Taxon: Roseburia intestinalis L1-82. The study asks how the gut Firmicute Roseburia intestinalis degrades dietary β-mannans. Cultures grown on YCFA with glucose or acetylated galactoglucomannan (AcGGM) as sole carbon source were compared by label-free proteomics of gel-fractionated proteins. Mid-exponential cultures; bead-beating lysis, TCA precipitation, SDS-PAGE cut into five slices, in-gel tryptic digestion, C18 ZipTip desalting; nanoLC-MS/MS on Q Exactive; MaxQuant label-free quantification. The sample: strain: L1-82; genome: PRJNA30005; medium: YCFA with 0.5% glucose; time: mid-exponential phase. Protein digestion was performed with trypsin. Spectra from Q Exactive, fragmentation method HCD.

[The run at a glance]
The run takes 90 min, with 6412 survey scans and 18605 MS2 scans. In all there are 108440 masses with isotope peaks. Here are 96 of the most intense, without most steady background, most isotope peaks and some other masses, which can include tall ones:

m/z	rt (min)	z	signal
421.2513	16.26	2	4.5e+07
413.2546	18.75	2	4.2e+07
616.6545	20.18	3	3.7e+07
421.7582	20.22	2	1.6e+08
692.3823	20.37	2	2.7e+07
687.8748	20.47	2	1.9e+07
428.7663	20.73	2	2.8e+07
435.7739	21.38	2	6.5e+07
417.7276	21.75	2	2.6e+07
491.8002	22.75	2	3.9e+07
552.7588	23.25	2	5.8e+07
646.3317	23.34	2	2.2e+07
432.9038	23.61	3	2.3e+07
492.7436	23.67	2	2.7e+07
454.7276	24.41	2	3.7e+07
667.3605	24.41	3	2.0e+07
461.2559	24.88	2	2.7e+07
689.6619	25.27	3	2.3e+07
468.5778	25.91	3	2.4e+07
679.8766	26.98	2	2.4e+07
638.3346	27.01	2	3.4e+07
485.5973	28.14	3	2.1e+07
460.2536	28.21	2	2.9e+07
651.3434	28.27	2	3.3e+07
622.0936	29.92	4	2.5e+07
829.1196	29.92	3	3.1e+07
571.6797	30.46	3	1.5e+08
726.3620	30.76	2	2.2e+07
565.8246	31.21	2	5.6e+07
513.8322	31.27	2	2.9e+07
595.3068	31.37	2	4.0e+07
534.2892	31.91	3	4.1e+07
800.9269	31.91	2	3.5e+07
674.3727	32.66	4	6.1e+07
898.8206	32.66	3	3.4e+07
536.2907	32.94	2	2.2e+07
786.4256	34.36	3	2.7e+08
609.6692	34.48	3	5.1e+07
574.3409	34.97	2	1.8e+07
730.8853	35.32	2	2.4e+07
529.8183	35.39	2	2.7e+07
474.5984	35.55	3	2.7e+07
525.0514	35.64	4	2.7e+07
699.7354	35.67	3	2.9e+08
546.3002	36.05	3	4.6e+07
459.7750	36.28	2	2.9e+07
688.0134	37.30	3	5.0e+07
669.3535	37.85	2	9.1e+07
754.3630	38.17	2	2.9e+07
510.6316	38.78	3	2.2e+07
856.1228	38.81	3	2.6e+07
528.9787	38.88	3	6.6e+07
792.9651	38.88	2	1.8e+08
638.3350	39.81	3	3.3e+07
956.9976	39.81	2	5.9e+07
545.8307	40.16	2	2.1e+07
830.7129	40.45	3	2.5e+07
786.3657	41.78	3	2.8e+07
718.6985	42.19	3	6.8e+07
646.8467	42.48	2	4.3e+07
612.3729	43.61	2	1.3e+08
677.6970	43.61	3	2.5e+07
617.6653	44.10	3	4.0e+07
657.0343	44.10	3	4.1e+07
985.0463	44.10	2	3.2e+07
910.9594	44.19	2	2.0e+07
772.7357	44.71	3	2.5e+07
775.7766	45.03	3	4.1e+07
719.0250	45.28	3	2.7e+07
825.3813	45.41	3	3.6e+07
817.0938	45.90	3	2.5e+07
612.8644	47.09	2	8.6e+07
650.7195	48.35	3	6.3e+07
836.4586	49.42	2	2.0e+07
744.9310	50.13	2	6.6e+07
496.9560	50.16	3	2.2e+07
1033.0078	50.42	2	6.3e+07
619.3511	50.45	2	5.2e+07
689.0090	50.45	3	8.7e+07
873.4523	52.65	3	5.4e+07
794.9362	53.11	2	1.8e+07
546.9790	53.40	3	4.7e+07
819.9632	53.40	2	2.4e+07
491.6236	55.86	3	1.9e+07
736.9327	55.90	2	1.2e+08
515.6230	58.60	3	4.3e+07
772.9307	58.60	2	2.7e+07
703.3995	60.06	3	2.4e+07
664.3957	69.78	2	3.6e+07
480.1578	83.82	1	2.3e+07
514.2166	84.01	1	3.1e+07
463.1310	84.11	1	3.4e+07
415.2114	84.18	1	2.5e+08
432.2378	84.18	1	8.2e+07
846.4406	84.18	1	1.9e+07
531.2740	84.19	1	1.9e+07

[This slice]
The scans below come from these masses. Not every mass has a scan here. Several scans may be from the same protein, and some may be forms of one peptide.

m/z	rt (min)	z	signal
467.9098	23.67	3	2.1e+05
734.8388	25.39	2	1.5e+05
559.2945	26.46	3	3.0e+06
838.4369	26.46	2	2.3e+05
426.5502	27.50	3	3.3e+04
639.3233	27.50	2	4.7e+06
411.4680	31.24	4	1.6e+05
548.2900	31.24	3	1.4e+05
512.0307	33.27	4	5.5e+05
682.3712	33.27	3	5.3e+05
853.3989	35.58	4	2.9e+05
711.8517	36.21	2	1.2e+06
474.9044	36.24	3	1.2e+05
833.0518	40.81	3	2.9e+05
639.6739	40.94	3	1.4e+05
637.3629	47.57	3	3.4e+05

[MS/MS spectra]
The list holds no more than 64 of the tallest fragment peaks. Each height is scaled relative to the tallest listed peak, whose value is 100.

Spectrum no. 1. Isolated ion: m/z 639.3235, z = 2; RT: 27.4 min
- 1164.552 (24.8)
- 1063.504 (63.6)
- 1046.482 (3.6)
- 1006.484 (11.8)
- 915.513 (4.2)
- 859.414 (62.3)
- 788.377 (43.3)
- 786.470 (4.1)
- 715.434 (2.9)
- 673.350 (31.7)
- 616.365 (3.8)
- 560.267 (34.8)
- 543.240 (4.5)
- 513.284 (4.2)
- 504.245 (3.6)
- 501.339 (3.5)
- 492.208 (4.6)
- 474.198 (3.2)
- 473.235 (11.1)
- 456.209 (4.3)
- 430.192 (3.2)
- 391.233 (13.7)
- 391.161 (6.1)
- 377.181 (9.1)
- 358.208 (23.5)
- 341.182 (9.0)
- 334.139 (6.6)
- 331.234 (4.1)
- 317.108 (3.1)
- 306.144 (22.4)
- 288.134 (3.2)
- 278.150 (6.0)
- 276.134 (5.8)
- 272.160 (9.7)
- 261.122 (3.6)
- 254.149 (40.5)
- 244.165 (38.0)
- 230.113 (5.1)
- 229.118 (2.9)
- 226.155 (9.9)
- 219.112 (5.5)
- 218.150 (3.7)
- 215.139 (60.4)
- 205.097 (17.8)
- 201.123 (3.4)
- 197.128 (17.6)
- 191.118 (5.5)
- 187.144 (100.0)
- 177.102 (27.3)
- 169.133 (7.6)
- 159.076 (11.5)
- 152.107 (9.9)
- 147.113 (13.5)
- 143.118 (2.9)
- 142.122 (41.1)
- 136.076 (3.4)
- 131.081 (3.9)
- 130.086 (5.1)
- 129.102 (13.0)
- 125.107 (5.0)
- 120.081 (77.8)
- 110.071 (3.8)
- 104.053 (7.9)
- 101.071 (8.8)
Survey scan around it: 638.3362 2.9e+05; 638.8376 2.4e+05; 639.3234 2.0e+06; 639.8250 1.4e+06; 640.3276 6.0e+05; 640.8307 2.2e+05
Fragment ions:
y1+: 147.113
y2+: 244.165
y3+: 358.208
y4+: 473.235
y5+: 560.267
y6+: 673.350
y7+: 788.377
y8+: 859.414
y9+: 1006.484
y10+: 1063.504
y11+: 1164.552
b2+: 215.139
b3+: 272.160
y1-H2O+: 129.102
y1-NH3+: 130.086
y2-H2O+: 226.155
y3-NH3+: 341.182
y4-NH3+: 456.209
y5-NH3+: 543.240
y10-NH3+: 1046.482
b2-H2O+: 197.128
b3-H2O+: 254.149
a2+: 187.144
int(TG-CO): 131.081
int(TG): 159.076
int(GF-CO): 177.102
int(FA-CO): 191.118
int(LS): 201.123
int(GF): 205.097
int(FA): 219.112
int(DL): 229.118
int(GFA): 276.134
int(TGF-H2O): 288.134
int(TGF): 306.144
int(SDN): 317.108
int(FAD): 334.139
int(TGFA): 377.181
int(GFAD): 391.161
int(LSDN): 430.192
imm(F): 120.081
Proposed peptides:
* ITGFADLSDNPK, confident
Protein: Repeat protein (ROSINTL182_06253, C7G8M7)
Likely interfering peptide: MTQEAVDGILAK, charge 2, m/z 638.33; its peaks: y2+ 218.150, y3+ 331.234, y5+ 501.339, y6+ 616.365, y7+ 715.434, y8+ 786.470, y9+ 915.513

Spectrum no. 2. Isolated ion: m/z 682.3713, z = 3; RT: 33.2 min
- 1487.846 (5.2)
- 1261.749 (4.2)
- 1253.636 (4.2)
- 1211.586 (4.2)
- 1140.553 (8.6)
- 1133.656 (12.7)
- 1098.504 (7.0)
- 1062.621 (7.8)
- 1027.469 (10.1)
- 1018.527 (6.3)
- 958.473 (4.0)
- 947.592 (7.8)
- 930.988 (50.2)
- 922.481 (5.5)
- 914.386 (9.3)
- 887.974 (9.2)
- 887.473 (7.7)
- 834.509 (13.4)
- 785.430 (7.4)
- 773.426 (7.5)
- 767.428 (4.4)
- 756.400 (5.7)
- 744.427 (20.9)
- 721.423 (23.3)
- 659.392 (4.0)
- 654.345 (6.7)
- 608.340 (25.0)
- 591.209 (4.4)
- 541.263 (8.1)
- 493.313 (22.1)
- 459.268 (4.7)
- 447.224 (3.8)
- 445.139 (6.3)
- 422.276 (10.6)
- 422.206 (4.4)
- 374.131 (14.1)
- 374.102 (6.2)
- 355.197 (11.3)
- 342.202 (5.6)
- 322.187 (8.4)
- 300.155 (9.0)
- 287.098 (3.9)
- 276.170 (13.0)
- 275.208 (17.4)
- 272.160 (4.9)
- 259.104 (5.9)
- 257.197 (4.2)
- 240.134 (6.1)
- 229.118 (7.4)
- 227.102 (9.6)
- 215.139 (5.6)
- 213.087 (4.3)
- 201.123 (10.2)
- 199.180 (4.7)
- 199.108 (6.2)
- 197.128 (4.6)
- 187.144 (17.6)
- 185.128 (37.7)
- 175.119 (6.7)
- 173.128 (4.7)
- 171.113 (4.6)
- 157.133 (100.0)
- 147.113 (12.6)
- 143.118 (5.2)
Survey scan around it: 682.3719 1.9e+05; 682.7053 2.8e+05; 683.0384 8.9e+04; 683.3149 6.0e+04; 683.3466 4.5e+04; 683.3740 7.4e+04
Fragment ions:
y1+: 147.113
y2+: 275.208
y3+: 422.276
y4+: 493.313
y5+: 608.340
y6+: 721.423
y7+: 834.509
y8+: 947.592
y9+: 1062.621
y10+: 1133.656
y11+: 1261.749
y13+: 1487.846
y13++: 744.427
y16++: 887.473
y17++: 930.988
b2+: 185.128
b3+: 272.160
b11+: 1098.504
b12+: 1211.586
y2-H2O+: 257.197
y17-NH3++: 922.481
a2+: 157.133
int(LS-CO): 173.128
int(PE-CO): 199.108
int(LS): 201.123
int(DP): 213.087
int(PE): 227.102
int(DL): 229.118
int(SGN): 259.104
int(FK): 276.170
int(GND): 287.098
int(ADL): 300.155
int(DLL): 342.202
int(PEK): 355.197
int(SGND): 374.131
int(IDAF): 447.224
int(PEKAD): 541.263
int(PEKADL): 654.345
y16++ M+1: 887.974
Proposed peptides:
* ALSGNDPEKADLLIDAFKK, confident
Protein: Uncharacterized protein (ROSINTL182_05732, C7G765)

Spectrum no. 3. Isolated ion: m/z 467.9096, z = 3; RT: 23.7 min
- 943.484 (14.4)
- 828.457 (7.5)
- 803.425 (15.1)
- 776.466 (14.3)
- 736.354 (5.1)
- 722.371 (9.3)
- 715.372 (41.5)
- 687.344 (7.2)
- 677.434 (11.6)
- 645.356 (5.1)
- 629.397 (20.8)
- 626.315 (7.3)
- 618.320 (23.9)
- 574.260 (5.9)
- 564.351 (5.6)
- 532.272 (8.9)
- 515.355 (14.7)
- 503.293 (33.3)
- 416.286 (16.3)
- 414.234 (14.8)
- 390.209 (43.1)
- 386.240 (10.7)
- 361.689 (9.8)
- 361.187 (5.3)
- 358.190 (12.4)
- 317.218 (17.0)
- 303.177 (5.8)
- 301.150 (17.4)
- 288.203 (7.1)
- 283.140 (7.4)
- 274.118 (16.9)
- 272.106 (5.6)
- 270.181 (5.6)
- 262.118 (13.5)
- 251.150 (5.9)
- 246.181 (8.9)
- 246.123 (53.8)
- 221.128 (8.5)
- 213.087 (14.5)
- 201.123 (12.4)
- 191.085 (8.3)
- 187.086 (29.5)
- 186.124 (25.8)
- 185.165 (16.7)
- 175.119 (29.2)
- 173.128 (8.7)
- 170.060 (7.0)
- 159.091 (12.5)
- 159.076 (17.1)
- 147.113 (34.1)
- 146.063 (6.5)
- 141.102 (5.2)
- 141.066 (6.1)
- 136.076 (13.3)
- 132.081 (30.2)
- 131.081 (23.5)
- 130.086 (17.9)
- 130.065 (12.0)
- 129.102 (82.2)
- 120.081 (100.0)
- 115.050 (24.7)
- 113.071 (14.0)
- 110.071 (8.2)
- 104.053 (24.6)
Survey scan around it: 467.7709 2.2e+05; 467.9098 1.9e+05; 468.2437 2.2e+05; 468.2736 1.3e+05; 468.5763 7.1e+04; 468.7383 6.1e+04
Fragment ions:
y1+: 175.119
y2+: 303.177
y3+: 390.209
y4+: 503.293
y5+: 618.320
y6+: 715.372
y6++: 358.190
y7+: 828.457
y8+: 943.484
b2+: 274.118
b5+: 574.260
b6+: 687.344
y5-NH3++: 301.150
a2+: 246.123
int(GKDL): 414.234
imm(W): 159.091
Proposed peptides:
* SWGKDLPDISQR, confident
Protein: Uncharacterized protein (ROSINTL182_05732, C7G765)
Likely interfering peptide: GTFNVVAVK, charge 2, m/z 467.77; its peaks: y1+ 147.113, b2+ 159.076, y2+ 246.181, y3+ 317.218, y4+ 416.286, y5+ 515.355, y6+ 629.397, y7+ 776.466

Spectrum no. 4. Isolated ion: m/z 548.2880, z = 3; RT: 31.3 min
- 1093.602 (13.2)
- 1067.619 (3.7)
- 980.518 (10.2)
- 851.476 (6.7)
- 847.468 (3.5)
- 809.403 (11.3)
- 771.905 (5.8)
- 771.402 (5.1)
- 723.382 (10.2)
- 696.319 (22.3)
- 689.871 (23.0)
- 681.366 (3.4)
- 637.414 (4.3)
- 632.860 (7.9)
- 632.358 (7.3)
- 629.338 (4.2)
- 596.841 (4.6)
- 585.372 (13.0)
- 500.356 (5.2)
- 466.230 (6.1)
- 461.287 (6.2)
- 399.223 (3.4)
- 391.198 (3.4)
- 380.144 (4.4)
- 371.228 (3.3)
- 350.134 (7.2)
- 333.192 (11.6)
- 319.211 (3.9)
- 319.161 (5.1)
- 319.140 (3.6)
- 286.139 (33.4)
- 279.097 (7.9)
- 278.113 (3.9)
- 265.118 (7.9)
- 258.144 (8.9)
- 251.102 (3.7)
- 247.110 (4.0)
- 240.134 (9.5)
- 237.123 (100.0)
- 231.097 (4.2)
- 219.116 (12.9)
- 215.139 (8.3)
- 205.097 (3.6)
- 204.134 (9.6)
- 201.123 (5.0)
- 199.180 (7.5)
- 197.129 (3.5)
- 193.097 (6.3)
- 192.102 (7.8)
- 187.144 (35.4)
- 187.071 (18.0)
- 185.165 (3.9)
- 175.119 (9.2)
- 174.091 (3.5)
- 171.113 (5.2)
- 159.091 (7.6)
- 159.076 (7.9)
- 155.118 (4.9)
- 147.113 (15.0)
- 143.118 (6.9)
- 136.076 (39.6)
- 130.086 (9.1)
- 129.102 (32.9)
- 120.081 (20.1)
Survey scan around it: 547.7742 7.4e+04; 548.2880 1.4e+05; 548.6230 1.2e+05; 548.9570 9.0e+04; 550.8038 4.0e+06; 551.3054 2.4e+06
Fragment ions:
y1+: 147.113
y2+: 333.192
y3+: 461.287
y5+: 723.382
y6+: 851.476
y7+: 980.518
y8+: 1093.602
y9++: 596.841
y10++: 632.358
y11++: 689.871
y12++: 771.402
b2+: 265.118
b3+: 380.144
y1-H2O+: 129.102
y1-NH3+: 130.086
b2-H2O+: 247.110
a2+: 237.123
int(AV-CO): 143.118
int(DA-CO): 159.076
int(AV): 171.113
int(DA): 187.071
int(EK-H2O): 240.134
int(YD-CO): 251.102
int(EK): 258.144
int(YD): 279.097
int(DAV): 286.139
int(YDA): 350.134
int(LEK): 371.228
int(KFD): 391.198
int(DAVL): 399.223
imm(F): 120.081
imm(Y): 136.076
imm(W): 159.091
y10++ M+1: 632.860
y12++ M+1: 771.905
Proposed peptides:
* TYDAVLEKFDKWK, confident
Protein: Uncharacterized protein (ROSINTL182_05732, C7G765)

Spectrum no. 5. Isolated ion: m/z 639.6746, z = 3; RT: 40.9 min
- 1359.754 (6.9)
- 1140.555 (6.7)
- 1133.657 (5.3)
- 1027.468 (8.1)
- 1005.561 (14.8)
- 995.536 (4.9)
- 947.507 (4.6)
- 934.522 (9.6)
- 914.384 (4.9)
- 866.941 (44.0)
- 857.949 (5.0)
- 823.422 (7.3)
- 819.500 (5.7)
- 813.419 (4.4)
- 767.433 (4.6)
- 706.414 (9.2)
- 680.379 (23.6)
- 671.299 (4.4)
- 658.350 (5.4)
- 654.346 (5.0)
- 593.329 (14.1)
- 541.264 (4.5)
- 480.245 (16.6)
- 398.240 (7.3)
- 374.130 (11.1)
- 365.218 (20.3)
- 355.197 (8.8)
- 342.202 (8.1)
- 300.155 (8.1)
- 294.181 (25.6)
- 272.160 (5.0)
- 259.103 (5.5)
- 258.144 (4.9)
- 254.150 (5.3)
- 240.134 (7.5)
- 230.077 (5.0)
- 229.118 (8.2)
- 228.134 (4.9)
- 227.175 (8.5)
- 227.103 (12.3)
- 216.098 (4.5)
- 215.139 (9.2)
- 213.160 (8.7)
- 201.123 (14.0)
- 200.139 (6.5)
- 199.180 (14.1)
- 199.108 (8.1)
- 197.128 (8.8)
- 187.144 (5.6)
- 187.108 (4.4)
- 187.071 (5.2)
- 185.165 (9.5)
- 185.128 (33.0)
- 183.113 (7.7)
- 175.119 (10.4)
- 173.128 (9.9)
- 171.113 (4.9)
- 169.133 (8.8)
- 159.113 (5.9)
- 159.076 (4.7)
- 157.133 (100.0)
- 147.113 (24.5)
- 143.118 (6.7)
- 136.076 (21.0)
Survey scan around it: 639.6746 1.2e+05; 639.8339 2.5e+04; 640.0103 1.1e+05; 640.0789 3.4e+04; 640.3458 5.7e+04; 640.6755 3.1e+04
Relative to scan 2, this peptide measures about 128.09 Da lighter. The peaks in common include scan 2's b2+, b3+ and y1+. Moved by the same mass: scan 2's y3+ to 294.181 (y2+ here), y4+ to 365.218 (y3+ here), y5+ to 480.245 (y4+ here), y6+ to 593.329 (y5+ here), y7+ to 706.414 (y6+ here).
Fragment ions:
y1+: 147.113
y2+: 294.181
y3+: 365.218
y3++: 183.113
y4+: 480.245
y5+: 593.329
y6+: 706.414
y7+: 819.500
y8+: 934.522
y9+: 1005.561
y10+: 1133.657
y12+: 1359.754
y12++: 680.379
y15++: 823.422
y16++: 866.941
b2+: 185.128
b3+: 272.160
b3-H2O+: 254.150
a2+: 157.133
int(AD-CO): 159.076
int(LS-CO): 173.128
int(AD): 187.071
int(PE-CO): 199.108
int(LL-CO): 199.180
int(KA): 200.139
int(LS): 201.123
int(PE): 227.103
int(LL): 227.175
int(DL): 229.118
int(ND): 230.077
int(EK-H2O): 240.134
int(EK): 258.144
int(SGN): 259.103
int(ADL): 300.155
int(DLL): 342.202
int(PEK): 355.197
int(SGND): 374.130
int(PEKAD): 541.264
int(PEKADL): 654.346
Proposed peptides:
* ALSGNDPEKADLLIDAFK, confident
Protein: Uncharacterized protein (ROSINTL182_05732, C7G765)

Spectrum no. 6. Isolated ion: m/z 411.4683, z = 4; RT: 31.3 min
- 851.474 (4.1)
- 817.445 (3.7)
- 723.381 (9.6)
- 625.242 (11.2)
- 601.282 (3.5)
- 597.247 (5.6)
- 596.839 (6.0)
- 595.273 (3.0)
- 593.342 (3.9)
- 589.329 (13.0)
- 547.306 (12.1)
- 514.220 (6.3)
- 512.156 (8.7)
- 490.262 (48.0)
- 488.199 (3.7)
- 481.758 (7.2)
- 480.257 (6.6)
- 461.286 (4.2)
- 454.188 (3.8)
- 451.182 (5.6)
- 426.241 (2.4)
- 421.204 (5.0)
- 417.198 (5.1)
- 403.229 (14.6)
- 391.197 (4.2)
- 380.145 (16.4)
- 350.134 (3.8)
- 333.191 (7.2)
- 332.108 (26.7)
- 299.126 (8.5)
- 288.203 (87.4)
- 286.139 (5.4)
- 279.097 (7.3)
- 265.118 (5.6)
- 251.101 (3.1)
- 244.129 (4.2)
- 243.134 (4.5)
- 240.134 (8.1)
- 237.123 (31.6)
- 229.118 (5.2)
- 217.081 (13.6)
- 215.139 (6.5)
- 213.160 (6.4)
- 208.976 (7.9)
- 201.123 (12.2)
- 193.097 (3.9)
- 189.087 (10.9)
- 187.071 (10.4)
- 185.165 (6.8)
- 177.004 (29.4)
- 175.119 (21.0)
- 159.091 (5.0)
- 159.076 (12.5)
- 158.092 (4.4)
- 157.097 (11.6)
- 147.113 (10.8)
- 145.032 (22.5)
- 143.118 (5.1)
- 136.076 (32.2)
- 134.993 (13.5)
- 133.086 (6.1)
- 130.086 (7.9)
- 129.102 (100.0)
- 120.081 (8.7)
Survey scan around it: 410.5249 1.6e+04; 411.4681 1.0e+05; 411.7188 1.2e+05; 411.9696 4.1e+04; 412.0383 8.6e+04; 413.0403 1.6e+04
The same neutral mass as scan 4, at another charge and at about the same time. Recurring here: that scan's b2+, b3+, y1+, y2+, y3+, y5+, y6+ and y9++.
Fragment ions:
y1+: 147.113
y2+: 333.191
y3+: 461.286
y5+: 723.381
y6+: 851.474
y6++: 426.241
y8++: 547.306
y9++: 596.839
b2+: 265.118
b3+: 380.145
b4+: 451.182
y1-H2O+: 129.102
y1-NH3+: 130.086
y7-H2O++: 481.758
a2+: 237.123
int(DAV): 286.139
int(YDA): 350.134
int(KFD): 391.197
imm(F): 120.081
imm(Y): 136.076
imm(W): 159.091
Proposed peptides:
* TYDAVLEKFDKWK, confident
Protein: Uncharacterized protein (ROSINTL182_05732, C7G765)

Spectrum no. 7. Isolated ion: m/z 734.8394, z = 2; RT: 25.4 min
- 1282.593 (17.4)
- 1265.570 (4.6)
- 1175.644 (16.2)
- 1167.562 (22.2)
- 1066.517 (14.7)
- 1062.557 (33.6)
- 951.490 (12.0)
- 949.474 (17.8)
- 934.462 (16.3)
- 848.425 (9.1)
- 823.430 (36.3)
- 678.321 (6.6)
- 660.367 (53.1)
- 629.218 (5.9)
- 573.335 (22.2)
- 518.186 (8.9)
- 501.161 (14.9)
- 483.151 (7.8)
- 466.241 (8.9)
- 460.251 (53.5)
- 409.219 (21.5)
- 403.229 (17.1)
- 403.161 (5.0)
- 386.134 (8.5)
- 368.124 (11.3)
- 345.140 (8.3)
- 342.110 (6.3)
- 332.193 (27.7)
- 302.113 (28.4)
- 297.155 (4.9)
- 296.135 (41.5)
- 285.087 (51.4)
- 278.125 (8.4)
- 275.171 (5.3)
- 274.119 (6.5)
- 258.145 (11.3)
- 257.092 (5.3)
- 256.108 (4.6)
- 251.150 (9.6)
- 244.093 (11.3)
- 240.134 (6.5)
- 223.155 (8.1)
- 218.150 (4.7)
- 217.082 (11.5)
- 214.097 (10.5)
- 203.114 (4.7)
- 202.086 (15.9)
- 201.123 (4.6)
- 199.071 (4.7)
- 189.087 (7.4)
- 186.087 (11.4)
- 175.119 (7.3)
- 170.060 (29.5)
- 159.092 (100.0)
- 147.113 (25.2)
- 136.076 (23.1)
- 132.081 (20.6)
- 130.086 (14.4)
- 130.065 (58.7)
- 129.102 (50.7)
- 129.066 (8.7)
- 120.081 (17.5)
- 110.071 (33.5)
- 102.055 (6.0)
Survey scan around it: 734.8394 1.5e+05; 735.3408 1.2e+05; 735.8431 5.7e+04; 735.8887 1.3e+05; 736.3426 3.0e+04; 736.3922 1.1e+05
Fragment ions:
y1+: 147.113
y2+: 275.171
y3+: 332.193
y4+: 403.229
y5+: 460.251
y6+: 573.335
y7+: 660.367
y8+: 823.430
y9+: 951.490
y10+: 1066.517
y11+: 1167.562
y12+: 1282.593
b2+: 302.113
b3+: 403.161
b4+: 518.186
y1-H2O+: 129.102
y1-NH3+: 130.086
y2-NH3+: 258.145
y9-NH3+: 934.462
y12-NH3+: 1265.570
b5-NH3+: 629.218
a2+: 274.119
int(GA): 129.066
int(GQ): 186.087
int(DT-CO): 189.087
int(DT-H2O): 199.071
int(SL): 201.123
int(DT): 217.082
int(DQ): 244.093
int(TDQ): 345.140
imm(Y): 136.076
imm(W): 159.092
Proposed peptides:
* WDTDQYSLGAGQK, confident
Protein: Repeat protein (ROSINTL182_06253, C7G8M7)

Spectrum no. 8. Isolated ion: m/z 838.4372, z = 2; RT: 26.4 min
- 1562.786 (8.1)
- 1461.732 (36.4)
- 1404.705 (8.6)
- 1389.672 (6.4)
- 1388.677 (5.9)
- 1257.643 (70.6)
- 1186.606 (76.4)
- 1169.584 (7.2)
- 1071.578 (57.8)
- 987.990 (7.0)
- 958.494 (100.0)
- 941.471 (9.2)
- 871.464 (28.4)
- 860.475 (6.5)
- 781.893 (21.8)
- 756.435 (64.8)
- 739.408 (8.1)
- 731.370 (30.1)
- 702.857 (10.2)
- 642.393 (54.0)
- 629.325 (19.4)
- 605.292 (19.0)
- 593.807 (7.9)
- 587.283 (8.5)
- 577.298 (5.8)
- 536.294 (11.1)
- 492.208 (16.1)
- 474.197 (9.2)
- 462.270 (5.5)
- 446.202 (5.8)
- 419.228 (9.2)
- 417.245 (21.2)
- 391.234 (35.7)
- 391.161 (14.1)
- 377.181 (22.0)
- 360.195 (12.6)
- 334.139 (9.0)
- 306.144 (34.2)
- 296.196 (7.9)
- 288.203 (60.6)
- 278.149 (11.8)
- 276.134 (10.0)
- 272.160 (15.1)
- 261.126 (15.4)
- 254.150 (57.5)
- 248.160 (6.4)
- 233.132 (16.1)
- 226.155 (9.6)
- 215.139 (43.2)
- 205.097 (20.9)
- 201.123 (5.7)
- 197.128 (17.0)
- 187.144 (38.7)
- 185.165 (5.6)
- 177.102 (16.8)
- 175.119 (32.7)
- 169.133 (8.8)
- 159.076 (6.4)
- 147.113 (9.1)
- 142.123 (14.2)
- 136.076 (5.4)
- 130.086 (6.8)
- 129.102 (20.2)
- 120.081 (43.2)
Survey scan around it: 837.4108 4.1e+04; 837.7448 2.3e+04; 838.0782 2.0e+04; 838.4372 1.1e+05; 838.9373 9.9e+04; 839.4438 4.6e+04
Relative to scan 1, the neutral mass is about 398.23 Da heavier. Shared peaks include scan 1's b2+ and b3+. Moved by the same mass: scan 1's y2+ to 642.393 (y5+ here), y3+ to 756.435 (y6+ here), y4+ to 871.464 (y7+ here), y5+ to 958.494 (y8+ here), y6+ to 1071.578 (y9+ here).
Fragment ions:
y1+: 175.119
y2+: 288.203
y3+: 417.245
y5+: 642.393
y6+: 756.435
y7+: 871.464
y8+: 958.494
y9+: 1071.578
y9++: 536.294
y10+: 1186.606
y10++: 593.807
y11+: 1257.643
y11++: 629.325
y12+: 1404.705
y12++: 702.857
y13+: 1461.732
y13++: 731.370
y14+: 1562.786
y14++: 781.893
b2+: 215.139
b3+: 272.160
b4+: 419.228
b6+: 605.292
b13+: 1388.677
y6-NH3+: 739.408
y8-NH3+: 941.471
y10-NH3+: 1169.584
b2-H2O+: 197.128
b3-H2O+: 254.150
b6-H2O+: 587.283
a2+: 187.144
a4+: 391.234
a6+: 577.298
int(TG): 159.076
int(GF-CO): 177.102
int(LS): 201.123
int(GF): 205.097
int(PK): 226.155
int(GFA): 276.134
int(TGF): 306.144
int(FAD): 334.139
int(TGFA): 377.181
int(GFAD): 391.161
imm(F): 120.081
b13+ M+1: 1389.672
Proposed peptides:
* ITGFADLSDNPKEIR, confident
Protein: Repeat protein (ROSINTL182_06253, C7G8M7)

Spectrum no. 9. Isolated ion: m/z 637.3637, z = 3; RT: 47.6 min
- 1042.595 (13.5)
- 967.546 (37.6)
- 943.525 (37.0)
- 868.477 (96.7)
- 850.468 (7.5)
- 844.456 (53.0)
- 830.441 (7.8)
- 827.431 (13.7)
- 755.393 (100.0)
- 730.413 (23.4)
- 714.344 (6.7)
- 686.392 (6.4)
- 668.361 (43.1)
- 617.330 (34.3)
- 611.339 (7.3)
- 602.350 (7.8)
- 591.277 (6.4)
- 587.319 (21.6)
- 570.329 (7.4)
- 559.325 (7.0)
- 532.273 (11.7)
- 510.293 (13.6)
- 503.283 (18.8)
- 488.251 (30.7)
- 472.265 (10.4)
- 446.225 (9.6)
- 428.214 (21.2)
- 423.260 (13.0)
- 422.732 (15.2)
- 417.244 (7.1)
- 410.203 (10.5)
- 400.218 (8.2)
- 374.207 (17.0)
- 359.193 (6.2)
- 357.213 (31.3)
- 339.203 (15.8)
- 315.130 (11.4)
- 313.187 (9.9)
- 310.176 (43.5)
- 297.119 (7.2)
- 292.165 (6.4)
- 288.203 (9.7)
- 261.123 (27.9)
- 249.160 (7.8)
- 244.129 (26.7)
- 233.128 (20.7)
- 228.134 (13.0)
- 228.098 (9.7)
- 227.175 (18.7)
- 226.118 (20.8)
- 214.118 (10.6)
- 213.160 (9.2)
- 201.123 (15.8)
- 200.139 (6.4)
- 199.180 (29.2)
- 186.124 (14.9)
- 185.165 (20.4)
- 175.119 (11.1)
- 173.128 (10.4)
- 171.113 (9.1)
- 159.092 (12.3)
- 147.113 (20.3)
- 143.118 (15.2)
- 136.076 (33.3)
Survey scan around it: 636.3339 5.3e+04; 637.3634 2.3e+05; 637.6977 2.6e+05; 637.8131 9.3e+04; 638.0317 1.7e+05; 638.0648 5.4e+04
Fragment ions:
y1+: 147.113
y2+: 310.176
y3+: 423.260
y4+: 510.293
y5+: 611.339
y6+: 668.361
y7+: 755.393
y8+: 868.477
y9+: 967.546
b2+: 244.129
b3+: 357.213
b5+: 617.330
b6+: 730.413
b7+: 844.456
b7++: 422.732
b8+: 943.525
b8++: 472.265
b9+: 1042.595
y2-H2O+: 292.165
y8-H2O+: 850.468
b2-H2O+: 226.118
b3-H2O+: 339.203
b7-NH3+: 827.431
int(IS-CO): 173.128
int(VI-CO): 185.165
int(NV-CO): 186.124
int(IN-CO): 200.139
int(IS): 201.123
int(VI): 213.160
int(NV): 214.118
int(IN): 228.134
int(PY-CO): 233.128
int(PY): 261.123
int(NVV): 313.187
int(ISGT): 359.193
int(IPY): 374.207
int(PYIN): 488.251
int(PYINV): 587.319
int(PYINVV): 686.392
imm(Y): 136.076
Proposed peptides:
* DKIPYINVVISGTSLYK, confident
Protein: Repeat protein (ROSINTL182_06253, C7G8M7)

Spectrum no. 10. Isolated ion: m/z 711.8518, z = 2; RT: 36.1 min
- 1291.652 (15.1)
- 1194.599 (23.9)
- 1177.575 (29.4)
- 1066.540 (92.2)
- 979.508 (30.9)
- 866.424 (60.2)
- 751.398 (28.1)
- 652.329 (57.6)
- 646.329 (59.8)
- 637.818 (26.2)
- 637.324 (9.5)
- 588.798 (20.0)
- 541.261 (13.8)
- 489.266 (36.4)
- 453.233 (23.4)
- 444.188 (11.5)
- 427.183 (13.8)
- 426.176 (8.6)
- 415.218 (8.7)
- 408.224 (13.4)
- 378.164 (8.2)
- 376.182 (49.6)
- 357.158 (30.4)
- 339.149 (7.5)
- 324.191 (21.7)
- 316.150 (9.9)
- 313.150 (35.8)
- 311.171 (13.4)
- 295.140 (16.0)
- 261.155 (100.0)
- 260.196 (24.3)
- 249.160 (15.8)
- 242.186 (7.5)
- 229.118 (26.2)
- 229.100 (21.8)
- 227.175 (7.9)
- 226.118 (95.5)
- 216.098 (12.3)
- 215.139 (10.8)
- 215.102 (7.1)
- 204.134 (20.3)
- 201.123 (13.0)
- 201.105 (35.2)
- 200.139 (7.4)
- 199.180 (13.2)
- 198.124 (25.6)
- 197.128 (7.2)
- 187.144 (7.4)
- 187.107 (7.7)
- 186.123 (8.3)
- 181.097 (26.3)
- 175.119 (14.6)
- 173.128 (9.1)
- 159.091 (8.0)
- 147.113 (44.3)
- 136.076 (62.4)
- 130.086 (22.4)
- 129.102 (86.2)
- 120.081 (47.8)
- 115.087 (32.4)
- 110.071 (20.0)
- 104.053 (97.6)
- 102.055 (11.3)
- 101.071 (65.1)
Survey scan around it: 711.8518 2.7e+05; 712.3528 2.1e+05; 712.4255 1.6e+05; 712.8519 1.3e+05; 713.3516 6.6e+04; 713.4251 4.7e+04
Fragment ions:
y1+: 147.113
y2+: 204.134
y3+: 261.155
y4+: 376.182
y5+: 489.266
y6+: 652.329
y7+: 751.398
y8+: 866.424
y9+: 979.508
y10+: 1066.540
y11+: 1194.599
y12+: 1291.652
y12++: 646.329
b2+: 229.100
b3+: 357.158
b4+: 444.188
y1-H2O+: 129.102
y1-NH3+: 130.086
y2-H2O+: 186.123
y2-NH3+: 187.107
y11-NH3+: 1177.575
y11-H2O++: 588.798
y12-H2O++: 637.324
y12-NH3++: 637.818
b3-H2O+: 339.149
b4-H2O+: 426.176
a2+: 201.105
int(SI-CO): 173.128
int(PQ-CO): 198.124
int(SI): 201.123
int(DV): 215.102
int(QS): 216.098
int(PQ): 226.118
int(ID): 229.118
int(PQS-H2O): 295.140
int(PQS): 313.150
int(SID): 316.150
int(DVY): 378.164
int(SIDV): 415.218
int(PQSID): 541.261
imm(Q): 101.071
imm(M): 104.053
imm(Y): 136.076
Proposed peptides:
* MPQSIDVYLDGGK, confident
Protein: Repeat protein (ROSINTL182_06253, C7G8M7)

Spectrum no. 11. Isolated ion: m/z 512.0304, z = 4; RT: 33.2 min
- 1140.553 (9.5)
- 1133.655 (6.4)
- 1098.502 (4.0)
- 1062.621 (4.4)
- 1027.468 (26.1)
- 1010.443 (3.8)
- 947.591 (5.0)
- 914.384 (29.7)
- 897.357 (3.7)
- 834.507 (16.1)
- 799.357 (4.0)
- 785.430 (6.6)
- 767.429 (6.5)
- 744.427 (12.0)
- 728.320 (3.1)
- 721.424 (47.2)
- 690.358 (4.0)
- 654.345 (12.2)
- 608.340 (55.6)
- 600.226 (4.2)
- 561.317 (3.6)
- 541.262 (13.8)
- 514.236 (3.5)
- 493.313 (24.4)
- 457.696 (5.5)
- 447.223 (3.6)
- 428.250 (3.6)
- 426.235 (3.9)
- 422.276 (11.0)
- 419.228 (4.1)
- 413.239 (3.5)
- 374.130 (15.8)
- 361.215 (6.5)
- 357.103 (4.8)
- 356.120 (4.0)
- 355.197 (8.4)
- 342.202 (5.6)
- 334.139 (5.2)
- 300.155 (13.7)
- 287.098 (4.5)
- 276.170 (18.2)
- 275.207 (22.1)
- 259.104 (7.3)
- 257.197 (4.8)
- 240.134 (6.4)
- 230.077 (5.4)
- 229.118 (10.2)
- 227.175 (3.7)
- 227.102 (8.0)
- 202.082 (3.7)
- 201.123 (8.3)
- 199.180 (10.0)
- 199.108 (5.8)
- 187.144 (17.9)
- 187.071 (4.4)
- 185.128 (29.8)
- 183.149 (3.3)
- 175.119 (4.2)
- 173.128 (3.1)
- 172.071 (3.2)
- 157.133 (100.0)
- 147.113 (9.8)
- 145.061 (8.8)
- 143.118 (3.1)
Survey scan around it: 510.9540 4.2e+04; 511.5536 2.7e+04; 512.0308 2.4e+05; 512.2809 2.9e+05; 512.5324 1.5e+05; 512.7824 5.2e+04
The same neutral mass as scan 2, at another charge and at about the same time. The peaks in common include that scan's y4+, y5+, y6+, y7+, y8+, y9+, y10+ and y13++.
Fragment ions:
y1+: 147.113
y2+: 275.207
y3+: 422.276
y4+: 493.313
y5+: 608.340
y6+: 721.424
y6++: 361.215
y7+: 834.507
y8+: 947.591
y9+: 1062.621
y10+: 1133.655
y13++: 744.427
b2+: 185.128
b11+: 1098.502
y2-H2O+: 257.197
a2+: 157.133
int(SG): 145.061
int(GN): 172.071
int(LS-CO): 173.128
int(AD): 187.071
int(PE-CO): 199.108
int(LL-CO): 199.180
int(LS): 201.123
int(ND-CO): 202.082
int(PE): 227.102
int(LL): 227.175
int(DL): 229.118
int(ND): 230.077
int(SGN): 259.104
int(FK): 276.170
int(GND): 287.098
int(ADL): 300.155
int(DAF): 334.139
int(DLL): 342.202
int(PEK): 355.197
int(SGND): 374.130
int(ADLL): 413.239
int(PEKA): 426.235
int(KADL): 428.250
int(IDAF): 447.223
int(PEKAD): 541.262
int(PEKADL): 654.345
Proposed peptides:
* ALSGNDPEKADLLIDAFKK, confident
Protein: Uncharacterized protein (ROSINTL182_05732, C7G765)

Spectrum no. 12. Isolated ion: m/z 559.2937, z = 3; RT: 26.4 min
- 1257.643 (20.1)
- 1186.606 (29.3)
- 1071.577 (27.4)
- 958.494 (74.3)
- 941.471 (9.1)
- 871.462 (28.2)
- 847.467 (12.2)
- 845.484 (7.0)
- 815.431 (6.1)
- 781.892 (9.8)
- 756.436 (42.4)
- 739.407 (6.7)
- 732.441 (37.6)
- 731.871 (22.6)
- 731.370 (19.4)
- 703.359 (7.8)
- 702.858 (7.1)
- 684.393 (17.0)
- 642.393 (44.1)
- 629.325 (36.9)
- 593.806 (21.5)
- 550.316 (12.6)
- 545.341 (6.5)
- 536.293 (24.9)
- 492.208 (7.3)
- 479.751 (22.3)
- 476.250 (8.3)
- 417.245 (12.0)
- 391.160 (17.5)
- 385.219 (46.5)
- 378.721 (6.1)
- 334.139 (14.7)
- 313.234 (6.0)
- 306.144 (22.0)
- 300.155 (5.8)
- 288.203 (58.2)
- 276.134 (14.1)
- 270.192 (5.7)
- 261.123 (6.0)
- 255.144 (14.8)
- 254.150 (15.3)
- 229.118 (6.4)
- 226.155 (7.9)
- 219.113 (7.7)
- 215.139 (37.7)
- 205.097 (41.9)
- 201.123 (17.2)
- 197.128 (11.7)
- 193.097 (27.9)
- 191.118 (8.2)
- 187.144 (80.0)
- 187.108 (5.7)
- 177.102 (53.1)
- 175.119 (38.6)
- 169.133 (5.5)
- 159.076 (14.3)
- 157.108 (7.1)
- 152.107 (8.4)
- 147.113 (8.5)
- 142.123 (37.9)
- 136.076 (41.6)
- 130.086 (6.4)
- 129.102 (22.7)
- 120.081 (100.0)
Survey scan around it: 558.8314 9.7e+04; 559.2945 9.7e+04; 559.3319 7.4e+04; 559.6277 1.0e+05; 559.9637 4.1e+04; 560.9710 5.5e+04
The same neutral mass as scan 8, in a different charge state and at about the same time. The peaks in common include that scan's y9++, y10+, y10++, y11+, y11++, y12++, y13++ and y14++.
Fragment ions:
y1+: 175.119
y2+: 288.203
y3+: 417.245
y4+: 545.341
y5+: 642.393
y6+: 756.436
y6++: 378.721
y7+: 871.462
y8+: 958.494
y8++: 479.751
y9+: 1071.577
y9++: 536.293
y10+: 1186.606
y10++: 593.806
y11+: 1257.643
y11++: 629.325
y12++: 702.858
y13++: 731.370
y14++: 781.892
b2+: 215.139
y1-H2O+: 157.108
y2-H2O+: 270.192
y6-NH3+: 739.407
y8-NH3+: 941.471
b2-H2O+: 197.128
b3-H2O+: 254.150
a2+: 187.144
int(TG): 159.076
int(GF-CO): 177.102
int(FA-CO): 191.118
int(LS): 201.123
int(GF): 205.097
int(FA): 219.113
int(PK): 226.155
int(DL): 229.118
int(GFA): 276.134
int(ADL): 300.155
int(TGF): 306.144
int(FAD): 334.139
int(GFAD): 391.160
imm(F): 120.081
y12++ M+1: 703.359
y13++ M+1: 731.871
Proposed peptides:
* ITGFADLSDNPKEIR, confident
Protein: Repeat protein (ROSINTL182_06253, C7G8M7)

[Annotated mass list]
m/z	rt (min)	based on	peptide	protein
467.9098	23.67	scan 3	SWGKDLPDISQR	Uncharacterized protein (C7G765)
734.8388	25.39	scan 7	WDTDQYSLGAGQK	Repeat protein (C7G8M7)
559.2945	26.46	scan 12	ITGFADLSDNPKEIR	Repeat protein (C7G8M7)
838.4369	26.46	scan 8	ITGFADLSDNPKEIR	Repeat protein (C7G8M7)
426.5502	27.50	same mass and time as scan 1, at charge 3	ITGFADLSDNPK	Repeat protein (C7G8M7)
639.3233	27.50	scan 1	ITGFADLSDNPK	Repeat protein (C7G8M7)
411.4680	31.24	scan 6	TYDAVLEKFDKWK	Uncharacterized protein (C7G765)
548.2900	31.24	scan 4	TYDAVLEKFDKWK	Uncharacterized protein (C7G765)
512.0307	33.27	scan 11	ALSGNDPEKADLLIDAFKK	Uncharacterized protein (C7G765)
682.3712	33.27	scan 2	ALSGNDPEKADLLIDAFKK	Uncharacterized protein (C7G765)
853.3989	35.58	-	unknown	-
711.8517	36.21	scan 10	MPQSIDVYLDGGK	Repeat protein (C7G8M7)
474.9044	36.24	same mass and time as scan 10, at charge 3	MPQSIDVYLDGGK	Repeat protein (C7G8M7)
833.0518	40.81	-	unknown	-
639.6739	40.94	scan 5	ALSGNDPEKADLLIDAFK	Uncharacterized protein (C7G765)
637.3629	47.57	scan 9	DKIPYINVVISGTSLYK	Repeat protein (C7G8M7)

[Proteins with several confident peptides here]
- Scans 1, 7, 8, 9, 10 and 12: 5 peptides of Repeat protein (ROSINTL182_06253, C7G8M7). These scans cover residues 53-67, 81-93 and 122-151 of its 788 residues.
- Scans 2, 3, 4, 5, 6 and 11: 4 peptides of Uncharacterized protein (ROSINTL182_05732, C7G765). These scans cover residues 148-166 and 174-198 of its 212 residues.